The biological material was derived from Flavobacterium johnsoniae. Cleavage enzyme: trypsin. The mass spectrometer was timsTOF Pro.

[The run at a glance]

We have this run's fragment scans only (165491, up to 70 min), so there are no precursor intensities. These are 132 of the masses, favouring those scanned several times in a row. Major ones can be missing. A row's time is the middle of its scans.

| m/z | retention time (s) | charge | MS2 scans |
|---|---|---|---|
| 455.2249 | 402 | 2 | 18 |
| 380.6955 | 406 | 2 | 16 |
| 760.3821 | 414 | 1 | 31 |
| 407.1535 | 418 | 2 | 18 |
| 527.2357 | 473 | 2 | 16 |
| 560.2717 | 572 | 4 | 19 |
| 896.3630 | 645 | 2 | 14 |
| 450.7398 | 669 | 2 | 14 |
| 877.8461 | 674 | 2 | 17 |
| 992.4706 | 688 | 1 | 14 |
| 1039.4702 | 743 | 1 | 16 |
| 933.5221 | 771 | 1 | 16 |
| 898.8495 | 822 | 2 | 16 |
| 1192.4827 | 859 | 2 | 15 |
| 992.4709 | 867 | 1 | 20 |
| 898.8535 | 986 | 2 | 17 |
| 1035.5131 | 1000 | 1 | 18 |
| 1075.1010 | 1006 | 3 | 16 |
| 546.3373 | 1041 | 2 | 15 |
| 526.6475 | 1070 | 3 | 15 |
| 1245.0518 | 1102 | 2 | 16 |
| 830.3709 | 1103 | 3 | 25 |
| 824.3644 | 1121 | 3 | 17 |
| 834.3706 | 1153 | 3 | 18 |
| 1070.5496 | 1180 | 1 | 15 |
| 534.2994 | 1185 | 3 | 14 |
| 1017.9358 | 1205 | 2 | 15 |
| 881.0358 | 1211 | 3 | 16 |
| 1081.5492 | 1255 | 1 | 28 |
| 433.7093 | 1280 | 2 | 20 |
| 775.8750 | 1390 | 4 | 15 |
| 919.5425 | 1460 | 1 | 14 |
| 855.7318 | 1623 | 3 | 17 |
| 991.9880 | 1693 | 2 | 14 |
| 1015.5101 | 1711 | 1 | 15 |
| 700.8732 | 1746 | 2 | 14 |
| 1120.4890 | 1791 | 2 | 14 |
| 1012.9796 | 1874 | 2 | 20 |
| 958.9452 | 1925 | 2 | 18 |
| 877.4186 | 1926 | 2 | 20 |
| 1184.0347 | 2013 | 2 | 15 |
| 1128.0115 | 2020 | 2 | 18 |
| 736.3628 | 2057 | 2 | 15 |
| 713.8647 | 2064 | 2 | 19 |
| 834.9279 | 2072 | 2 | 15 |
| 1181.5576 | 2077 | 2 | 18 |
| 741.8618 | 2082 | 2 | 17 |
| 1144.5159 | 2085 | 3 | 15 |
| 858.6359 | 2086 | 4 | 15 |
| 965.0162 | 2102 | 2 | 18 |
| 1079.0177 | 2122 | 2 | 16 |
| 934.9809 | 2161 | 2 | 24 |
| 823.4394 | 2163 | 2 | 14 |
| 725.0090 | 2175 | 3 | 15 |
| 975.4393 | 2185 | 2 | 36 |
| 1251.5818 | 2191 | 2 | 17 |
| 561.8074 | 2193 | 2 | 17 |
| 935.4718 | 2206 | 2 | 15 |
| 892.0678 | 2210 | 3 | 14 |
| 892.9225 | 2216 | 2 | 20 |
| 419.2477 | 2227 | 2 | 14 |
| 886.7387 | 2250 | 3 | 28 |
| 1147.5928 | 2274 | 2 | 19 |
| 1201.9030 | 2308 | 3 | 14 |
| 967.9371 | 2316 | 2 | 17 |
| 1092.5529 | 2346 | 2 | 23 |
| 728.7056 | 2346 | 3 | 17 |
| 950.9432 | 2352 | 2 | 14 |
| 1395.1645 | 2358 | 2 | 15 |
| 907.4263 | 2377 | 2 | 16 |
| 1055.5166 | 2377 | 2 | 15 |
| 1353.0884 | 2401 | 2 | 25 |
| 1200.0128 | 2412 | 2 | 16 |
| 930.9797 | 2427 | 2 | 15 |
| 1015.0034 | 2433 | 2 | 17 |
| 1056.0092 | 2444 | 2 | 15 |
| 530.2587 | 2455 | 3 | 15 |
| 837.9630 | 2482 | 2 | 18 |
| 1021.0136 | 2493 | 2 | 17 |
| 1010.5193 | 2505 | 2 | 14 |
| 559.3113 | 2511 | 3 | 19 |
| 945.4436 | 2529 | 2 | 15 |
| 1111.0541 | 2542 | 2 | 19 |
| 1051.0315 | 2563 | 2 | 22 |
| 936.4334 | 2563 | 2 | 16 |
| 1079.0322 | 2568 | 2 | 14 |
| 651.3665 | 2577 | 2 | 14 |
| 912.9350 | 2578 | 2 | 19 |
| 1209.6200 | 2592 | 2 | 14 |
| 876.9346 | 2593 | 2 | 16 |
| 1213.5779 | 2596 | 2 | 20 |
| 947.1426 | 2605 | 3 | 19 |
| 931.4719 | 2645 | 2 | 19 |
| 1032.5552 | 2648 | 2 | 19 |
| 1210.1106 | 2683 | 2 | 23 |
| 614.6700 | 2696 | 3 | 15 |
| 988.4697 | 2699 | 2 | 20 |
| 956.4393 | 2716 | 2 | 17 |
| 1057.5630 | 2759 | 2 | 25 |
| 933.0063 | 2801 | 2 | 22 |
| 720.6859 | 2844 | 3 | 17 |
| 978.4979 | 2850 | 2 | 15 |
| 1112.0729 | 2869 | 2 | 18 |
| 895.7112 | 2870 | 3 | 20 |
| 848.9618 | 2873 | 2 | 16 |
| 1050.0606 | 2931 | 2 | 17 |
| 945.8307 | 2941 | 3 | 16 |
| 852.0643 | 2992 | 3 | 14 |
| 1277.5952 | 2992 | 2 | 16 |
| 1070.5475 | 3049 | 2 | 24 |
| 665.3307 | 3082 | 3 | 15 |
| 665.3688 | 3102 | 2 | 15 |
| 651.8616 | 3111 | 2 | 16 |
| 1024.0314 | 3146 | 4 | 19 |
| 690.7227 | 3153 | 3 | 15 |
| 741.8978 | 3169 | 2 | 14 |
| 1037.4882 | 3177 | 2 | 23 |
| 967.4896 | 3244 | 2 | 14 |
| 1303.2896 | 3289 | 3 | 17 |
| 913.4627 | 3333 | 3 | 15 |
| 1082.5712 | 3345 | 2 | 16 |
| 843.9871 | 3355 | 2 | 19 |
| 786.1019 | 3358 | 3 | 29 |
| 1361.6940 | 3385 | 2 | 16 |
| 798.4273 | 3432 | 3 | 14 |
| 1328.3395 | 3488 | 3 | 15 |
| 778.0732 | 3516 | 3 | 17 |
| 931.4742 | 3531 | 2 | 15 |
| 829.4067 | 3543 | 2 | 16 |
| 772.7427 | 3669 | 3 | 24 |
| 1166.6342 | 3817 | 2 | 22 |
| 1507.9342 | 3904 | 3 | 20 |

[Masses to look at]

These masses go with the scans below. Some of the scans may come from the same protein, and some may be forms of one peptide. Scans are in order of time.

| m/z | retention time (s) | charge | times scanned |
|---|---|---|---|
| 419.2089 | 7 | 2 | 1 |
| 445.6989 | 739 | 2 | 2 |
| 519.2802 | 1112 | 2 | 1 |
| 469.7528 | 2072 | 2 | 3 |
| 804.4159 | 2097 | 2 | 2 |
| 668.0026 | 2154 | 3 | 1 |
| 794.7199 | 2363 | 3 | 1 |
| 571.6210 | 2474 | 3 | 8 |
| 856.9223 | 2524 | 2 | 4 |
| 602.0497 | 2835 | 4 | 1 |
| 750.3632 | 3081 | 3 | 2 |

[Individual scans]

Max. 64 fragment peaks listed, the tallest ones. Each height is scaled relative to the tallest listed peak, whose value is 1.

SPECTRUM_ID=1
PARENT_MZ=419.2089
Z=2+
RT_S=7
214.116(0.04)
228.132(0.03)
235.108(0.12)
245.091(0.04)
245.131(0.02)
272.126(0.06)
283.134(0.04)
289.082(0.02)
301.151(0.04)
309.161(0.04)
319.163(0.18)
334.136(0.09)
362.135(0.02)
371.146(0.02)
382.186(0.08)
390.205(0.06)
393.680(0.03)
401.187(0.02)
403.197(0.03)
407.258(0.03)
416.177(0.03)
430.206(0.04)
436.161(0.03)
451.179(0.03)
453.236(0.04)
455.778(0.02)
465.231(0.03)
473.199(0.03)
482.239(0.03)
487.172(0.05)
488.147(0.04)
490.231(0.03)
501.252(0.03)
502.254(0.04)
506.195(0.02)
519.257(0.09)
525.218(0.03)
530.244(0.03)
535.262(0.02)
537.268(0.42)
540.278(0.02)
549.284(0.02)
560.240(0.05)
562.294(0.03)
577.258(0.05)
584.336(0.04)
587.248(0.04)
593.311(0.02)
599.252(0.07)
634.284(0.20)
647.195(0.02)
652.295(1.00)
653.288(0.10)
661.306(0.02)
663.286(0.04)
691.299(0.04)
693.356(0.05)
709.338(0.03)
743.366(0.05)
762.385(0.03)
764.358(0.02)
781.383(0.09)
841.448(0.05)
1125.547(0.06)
Ions assigned: 319.163: y3 +DGK; 537.268: y5 +FA; 652.295: y6 +D; 301.151: b3 +GKD; 519.257: b5 +FA; 634.284: b6 +D; 691.299: b7 +G; 762.385: y7-H2O; 382.186: y7-NH3++; 430.206: b4-H2O; 501.252: b5-H2O
Plausible peptides:
#1 GKDFADGK (almost certain, 99%)

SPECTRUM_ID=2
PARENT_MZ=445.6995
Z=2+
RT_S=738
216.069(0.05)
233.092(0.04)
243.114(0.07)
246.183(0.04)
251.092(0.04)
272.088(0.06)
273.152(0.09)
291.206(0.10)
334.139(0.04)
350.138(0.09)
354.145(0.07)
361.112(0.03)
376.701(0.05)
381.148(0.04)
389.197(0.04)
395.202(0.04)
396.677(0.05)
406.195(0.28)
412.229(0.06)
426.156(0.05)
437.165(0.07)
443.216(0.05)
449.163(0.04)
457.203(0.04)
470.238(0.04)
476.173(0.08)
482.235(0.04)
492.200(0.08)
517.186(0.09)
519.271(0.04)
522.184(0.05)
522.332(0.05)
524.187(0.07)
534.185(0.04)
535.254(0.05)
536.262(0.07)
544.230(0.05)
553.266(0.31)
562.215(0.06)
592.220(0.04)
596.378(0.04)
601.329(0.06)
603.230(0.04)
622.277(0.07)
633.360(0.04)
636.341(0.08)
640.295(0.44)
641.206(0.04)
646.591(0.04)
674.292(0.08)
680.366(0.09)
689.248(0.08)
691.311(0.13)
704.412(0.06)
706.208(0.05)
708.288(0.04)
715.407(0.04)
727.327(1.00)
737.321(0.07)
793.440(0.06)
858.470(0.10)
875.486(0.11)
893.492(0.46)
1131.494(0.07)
Ions assigned: 406.195: y4; 553.266: y5 +F; 640.295: y6 +S; 727.327: y7 +S; 273.152: y3-H2O; 535.254: y5-H2O; 622.277: y6-H2O; 233.092: b2-H2O; 437.165: SSFD internal
Plausible peptides:
#1 YSSFDSGK (almost certain, 99%)

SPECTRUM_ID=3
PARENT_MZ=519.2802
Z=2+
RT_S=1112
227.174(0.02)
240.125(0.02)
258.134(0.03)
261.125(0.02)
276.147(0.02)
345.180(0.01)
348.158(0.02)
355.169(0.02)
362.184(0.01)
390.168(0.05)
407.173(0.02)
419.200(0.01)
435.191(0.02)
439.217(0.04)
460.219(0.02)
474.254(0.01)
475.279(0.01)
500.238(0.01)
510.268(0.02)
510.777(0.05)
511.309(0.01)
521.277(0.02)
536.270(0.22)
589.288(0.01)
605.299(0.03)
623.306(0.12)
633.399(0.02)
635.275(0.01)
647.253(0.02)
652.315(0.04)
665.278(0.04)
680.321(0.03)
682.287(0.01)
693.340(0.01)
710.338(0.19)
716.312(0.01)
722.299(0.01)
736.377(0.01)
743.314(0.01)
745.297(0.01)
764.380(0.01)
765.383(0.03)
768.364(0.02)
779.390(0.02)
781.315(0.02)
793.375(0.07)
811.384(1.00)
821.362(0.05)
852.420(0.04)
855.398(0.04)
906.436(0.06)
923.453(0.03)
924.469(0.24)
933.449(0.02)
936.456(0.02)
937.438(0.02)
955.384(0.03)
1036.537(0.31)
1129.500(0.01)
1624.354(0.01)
Ions assigned: 439.217: y3 +YEK; 536.270: y4 +P; 623.306: y5 +S; 710.338: y6 +S; 811.384: y7 +T; 924.469: y8 +I; 227.174: b2 +II; 605.299: y5-H2O; 793.375: y7-H2O; 510.268: prec-H2O++; 261.125: PY internal; 348.158: SPY internal; 390.168: PYE internal; 435.191: SSPY internal
Plausible peptides:
#1 IITSSPYEK (almost certain, 99%)

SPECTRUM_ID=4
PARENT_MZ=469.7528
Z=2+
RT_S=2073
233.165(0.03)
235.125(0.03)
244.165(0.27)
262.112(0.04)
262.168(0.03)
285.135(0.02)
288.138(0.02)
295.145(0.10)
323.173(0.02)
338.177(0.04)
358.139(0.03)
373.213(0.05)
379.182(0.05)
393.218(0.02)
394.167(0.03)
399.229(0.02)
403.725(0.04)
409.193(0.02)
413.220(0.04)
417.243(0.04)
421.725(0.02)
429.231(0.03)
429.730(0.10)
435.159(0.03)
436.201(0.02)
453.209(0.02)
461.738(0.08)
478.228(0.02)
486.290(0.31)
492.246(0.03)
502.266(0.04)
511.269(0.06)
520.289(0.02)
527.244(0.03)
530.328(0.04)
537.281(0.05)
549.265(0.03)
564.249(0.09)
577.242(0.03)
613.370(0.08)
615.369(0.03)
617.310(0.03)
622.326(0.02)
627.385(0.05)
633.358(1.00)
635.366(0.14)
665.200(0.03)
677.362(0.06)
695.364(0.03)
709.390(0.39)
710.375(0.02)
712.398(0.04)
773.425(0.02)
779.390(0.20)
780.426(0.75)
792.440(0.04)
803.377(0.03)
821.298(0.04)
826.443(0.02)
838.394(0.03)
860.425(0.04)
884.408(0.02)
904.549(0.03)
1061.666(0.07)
Ions assigned: 244.165: y2 +PK; 486.290: y4 +IE; 633.358: y5 +F; 780.426: y6 +F; 453.209: b4; 295.145: FF internal
Plausible peptides:
#1 GTFFIEPK (almost certain, 99%)

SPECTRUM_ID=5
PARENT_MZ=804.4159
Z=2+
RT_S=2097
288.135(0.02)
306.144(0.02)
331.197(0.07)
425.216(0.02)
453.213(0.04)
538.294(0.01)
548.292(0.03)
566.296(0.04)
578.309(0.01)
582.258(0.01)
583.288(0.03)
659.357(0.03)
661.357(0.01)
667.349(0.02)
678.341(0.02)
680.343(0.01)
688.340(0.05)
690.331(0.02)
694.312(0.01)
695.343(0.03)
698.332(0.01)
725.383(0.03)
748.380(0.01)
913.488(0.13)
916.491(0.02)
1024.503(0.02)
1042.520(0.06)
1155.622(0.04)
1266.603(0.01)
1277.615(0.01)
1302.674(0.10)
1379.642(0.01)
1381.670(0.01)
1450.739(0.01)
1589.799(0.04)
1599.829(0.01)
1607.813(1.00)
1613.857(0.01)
Compared with scan 4, the neutral mass is about 669.33 Da heavier. Recurring here: that scan's b4. Shifted by that mass: scan 4's y2 to 913.488 (y8 here), y4 to 1155.622 (y10 here), y5 to 1302.674 (y11 here).
Ions assigned: 331.197: y3 +PSK; 688.340: y6 +PME; 913.488: y8 +PK; 1042.520: y9 +E; 1155.622: y10 +I; 578.309: y10++; 1302.674: y11 +F; 725.383: y12++ +F; 306.144: b3 +GTF; 453.213: b4 +F; 566.296: b5 +I; 695.343: b6 +E; 1277.615: b11; 1024.503: y9-H2O; 288.135: b3-H2O; 548.292: b5-H2O; 425.216: a4; 667.349: a6; 1607.813: prec; 583.288: PKPME internal; 680.343: PKPMEP internal
Plausible peptides:
#1 GTFFIEPKPMEPSK (almost certain, 99%)

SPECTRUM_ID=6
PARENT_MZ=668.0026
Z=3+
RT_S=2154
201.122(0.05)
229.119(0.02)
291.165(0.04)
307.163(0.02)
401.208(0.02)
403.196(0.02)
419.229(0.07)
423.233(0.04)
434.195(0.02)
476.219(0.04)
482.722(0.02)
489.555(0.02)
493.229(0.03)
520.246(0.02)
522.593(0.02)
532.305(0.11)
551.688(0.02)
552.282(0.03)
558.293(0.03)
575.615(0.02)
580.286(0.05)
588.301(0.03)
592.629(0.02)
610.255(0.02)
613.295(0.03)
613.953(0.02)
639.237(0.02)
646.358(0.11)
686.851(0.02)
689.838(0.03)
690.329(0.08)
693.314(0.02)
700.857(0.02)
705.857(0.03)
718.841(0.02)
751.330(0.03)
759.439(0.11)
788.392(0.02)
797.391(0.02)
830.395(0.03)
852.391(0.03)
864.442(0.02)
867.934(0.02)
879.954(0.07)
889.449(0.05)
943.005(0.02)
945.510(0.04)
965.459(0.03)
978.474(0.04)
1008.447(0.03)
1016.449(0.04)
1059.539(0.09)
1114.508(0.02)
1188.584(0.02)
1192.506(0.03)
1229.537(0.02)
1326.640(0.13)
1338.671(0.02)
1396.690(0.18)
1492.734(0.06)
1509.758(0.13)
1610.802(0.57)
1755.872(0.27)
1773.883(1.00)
Ions assigned: 291.165: y3 +SGK; 419.229: y4 +Q; 532.305: y5 +L; 646.358: y6 +N; 759.439: y7 +L; 945.510: y9 +GE; 1059.539: y10 +N; 1188.584: y11 +E; 1396.690: y13 +AH; 1509.758: y14 +I; 1610.802: y15 +T; 1773.883: y16 +Y; 229.119: b2 +DL; 493.229: b4 +YT; 1114.508: b10; 401.208: y4-H2O; 689.838: y13-H2O++; 690.329: y13-NH3++; 1492.734: y14-NH3; 797.391: y15-NH3++; 1755.872: y16-H2O; 588.301: b5-H2O; 520.246: b9-H2O++; 201.122: a2; 423.233: TIAH internal
Plausible peptides:
#1 DLYTIAHENGELNLQSGK (almost certain, 99%)

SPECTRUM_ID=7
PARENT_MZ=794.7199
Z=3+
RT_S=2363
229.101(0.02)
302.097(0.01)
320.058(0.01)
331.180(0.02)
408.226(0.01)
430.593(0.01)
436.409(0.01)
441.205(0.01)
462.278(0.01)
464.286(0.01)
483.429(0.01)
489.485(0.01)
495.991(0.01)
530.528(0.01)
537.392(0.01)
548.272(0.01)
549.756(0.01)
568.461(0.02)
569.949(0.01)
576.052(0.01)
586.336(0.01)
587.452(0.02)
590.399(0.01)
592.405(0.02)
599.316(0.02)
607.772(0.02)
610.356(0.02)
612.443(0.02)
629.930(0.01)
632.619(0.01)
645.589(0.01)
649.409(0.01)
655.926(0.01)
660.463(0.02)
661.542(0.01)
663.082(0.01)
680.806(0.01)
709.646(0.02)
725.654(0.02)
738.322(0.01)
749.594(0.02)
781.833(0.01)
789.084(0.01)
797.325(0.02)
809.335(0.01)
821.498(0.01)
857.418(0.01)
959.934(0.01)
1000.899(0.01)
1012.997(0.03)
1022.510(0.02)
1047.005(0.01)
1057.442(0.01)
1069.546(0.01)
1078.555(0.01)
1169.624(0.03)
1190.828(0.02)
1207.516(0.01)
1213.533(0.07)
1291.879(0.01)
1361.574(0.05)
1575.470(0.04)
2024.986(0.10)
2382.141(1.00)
Ions assigned: 464.286: y4; 1169.624: y11; 2024.986: y18; 1012.997: y18++; 229.101: b2 +PM; 549.756: b9++; 1213.533: b10 +D; 680.806: b11++ +F; 738.322: b12++ +D; 781.833: b13++ +S; 959.934: b17++; 2382.141: prec
Plausible peptides:
#1 PMEPSKHQYDFDSATAIGFLK (highly likely, 90%)

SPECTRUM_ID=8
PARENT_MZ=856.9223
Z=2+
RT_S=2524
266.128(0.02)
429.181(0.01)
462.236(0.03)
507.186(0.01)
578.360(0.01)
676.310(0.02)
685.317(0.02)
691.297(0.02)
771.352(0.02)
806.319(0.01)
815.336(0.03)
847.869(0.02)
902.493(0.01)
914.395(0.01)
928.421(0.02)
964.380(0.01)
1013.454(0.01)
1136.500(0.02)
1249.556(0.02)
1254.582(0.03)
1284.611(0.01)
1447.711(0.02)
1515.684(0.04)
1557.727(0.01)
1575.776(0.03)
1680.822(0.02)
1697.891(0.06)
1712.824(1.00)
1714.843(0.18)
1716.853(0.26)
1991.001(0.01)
Ions assigned: 1447.711: y13; 1575.776: y14 +Q; 266.128: b2 +HQ; 429.181: b3 +Y; 691.297: b5 +DF; 806.319: b6 +D; 964.380: b8 +SA; 1249.556: b11 +TAI
Plausible peptides:
#1 HQYDFDSATAIGFLK (highly likely, 90%)

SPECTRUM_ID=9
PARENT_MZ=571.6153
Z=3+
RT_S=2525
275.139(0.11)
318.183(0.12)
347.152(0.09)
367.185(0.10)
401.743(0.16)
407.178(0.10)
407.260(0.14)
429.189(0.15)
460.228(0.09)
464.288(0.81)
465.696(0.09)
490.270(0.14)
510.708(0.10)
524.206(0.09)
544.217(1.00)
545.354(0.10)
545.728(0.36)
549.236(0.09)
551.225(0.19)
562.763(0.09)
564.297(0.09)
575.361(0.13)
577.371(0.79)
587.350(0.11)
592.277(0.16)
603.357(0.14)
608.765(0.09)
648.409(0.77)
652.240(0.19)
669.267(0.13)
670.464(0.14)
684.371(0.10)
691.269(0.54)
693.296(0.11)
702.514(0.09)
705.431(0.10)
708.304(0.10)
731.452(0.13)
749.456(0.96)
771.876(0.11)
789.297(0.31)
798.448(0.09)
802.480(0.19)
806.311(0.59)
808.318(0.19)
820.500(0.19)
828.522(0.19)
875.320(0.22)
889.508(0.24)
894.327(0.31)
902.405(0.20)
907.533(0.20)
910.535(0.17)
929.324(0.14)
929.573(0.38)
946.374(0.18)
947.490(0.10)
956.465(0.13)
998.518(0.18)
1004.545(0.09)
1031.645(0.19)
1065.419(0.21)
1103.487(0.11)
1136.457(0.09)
Ions assigned: 407.260: y3 +FLK; 464.288: y4 +G; 577.371: y5 +I; 648.409: y6 +A; 749.456: y7 +T; 820.500: y8 +A; 907.533: y9 +S; 429.189: b3 +HQY; 544.217: b4 +D; 806.311: b6 +FD; 1065.419: b9 +SAT; 1136.457: b10 +A; 731.452: y7-H2O; 802.480: y8-H2O; 401.743: y8-H2O++; 889.508: y9-H2O; 1004.545: y10-H2O; 946.374: b8-H2O; 524.206: b9-H2O++; 318.183: IGF internal
Plausible peptides:
#1 HQYDFDSATAIGFLK (almost certain, 99%)

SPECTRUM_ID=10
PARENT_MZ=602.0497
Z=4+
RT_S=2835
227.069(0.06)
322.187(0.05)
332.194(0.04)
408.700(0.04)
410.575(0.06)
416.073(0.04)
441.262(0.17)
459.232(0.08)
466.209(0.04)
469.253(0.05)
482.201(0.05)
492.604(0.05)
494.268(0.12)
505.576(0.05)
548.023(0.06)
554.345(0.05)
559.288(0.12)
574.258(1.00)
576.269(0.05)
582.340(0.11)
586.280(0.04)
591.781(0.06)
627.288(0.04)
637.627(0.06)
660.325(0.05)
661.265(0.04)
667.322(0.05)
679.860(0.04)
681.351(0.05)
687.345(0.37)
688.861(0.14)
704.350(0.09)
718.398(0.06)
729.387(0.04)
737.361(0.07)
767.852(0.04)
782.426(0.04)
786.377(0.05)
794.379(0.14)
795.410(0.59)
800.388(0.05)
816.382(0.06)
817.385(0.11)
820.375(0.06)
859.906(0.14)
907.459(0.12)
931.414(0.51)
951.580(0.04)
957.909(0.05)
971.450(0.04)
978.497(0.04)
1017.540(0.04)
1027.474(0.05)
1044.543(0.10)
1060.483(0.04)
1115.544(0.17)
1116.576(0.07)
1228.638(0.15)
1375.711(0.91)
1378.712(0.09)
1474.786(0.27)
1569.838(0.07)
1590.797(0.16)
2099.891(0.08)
Ions assigned: 494.268: y4; 737.361: y7 +GAD; 794.379: y8 +G; 907.459: y9 +I; 1044.543: y10 +H; 1115.544: y11 +A; 1228.638: y12 +L; 1375.711: y13 +F; 1474.786: y14 +V; 795.410: y15++ +D; 459.232: b4; 574.258: b5 +D; 687.345: b6 +L; 816.382: b7 +E; 408.700: b7++; 931.414: b8 +D; 466.209: b8++; 681.351: b12++; 729.387: y14-NH3++; 322.187: LAH internal; 469.253: FLAH internal
Plausible peptides:
#1 RNSTDLEDVFLAHIGGADTFAR (almost certain, 99%)

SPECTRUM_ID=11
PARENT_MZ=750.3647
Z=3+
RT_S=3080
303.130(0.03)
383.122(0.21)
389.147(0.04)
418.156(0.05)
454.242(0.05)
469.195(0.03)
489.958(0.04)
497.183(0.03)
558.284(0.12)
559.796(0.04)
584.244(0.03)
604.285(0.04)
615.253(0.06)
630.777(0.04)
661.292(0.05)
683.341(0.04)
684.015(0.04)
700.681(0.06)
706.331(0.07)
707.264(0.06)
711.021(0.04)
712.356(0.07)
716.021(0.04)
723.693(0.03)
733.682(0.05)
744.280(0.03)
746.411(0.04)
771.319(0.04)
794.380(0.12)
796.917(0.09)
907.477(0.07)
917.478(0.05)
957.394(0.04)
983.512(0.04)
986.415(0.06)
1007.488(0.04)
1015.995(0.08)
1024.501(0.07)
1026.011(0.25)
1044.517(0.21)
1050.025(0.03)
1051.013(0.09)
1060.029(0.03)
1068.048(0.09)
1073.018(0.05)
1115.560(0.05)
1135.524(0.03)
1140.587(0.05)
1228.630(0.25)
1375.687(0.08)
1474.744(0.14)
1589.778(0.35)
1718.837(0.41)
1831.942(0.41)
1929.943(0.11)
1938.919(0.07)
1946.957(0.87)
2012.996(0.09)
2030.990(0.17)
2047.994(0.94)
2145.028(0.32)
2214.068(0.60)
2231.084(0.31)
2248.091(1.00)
Relative to scan 10, this peptide measures about 156.10 Da lighter. Shared peaks include that scan's y8, y9, y11, y12 and y13. Shifted by that mass: scan 10's b4 to 303.130 (b3 here), b5 to 418.156 (b4 here).
Ions assigned: 794.380: y8; 907.477: y9 +I; 454.242: y9++; 1044.517: y10 +H; 1115.560: y11 +A; 558.284: y11++; 1228.630: y12 +L; 1375.687: y13 +F; 1589.778: y15 +DV; 1718.837: y16 +E; 1831.942: y17 +L; 1946.957: y18 +D; 2047.994: y19 +T; 1024.501: y19++; 683.341: y19+++; 303.130: b3 +NST; 418.156: b4 +D; 1929.943: y18-NH3; 2030.990: y19-NH3; 1015.995: y19-NH3++
Plausible peptides:
#1 NSTDLEDVFLAHIGGADTFAR (almost certain, 99%)

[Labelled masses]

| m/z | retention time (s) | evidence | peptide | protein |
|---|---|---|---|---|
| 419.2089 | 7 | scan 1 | GKDFADGK | xylA |
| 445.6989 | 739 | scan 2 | YSSFDSGK | xylA |
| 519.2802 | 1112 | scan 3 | IITSSPYEK | xylA |
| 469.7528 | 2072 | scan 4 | GTFFIEPK | xylA |
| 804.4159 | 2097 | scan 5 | GTFFIEPKPMEPSK | xylA |
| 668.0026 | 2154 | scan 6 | DLYTIAHENGELNLQSGK | xylA |
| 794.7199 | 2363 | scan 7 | PMEPSKHQYDFDSATAIGFLK | xylA |
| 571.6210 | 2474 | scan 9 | HQYDFDSATAIGFLK | xylA |
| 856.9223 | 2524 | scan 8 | HQYDFDSATAIGFLK | xylA |
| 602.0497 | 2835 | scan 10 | RNSTDLEDVFLAHIGGADTFAR | xylA |
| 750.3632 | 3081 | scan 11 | NSTDLEDVFLAHIGGADTFAR | xylA |

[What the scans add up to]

- Scans 1, 2, 3, 4, 5, 6, 7, 8, 9, 10 and 11: 10 peptides of Xylose isomerase (xylA, A5FID3). These scans cover residues 232-260, 349-370, 378-386, 392-407 and 412-429 of its 441 residues.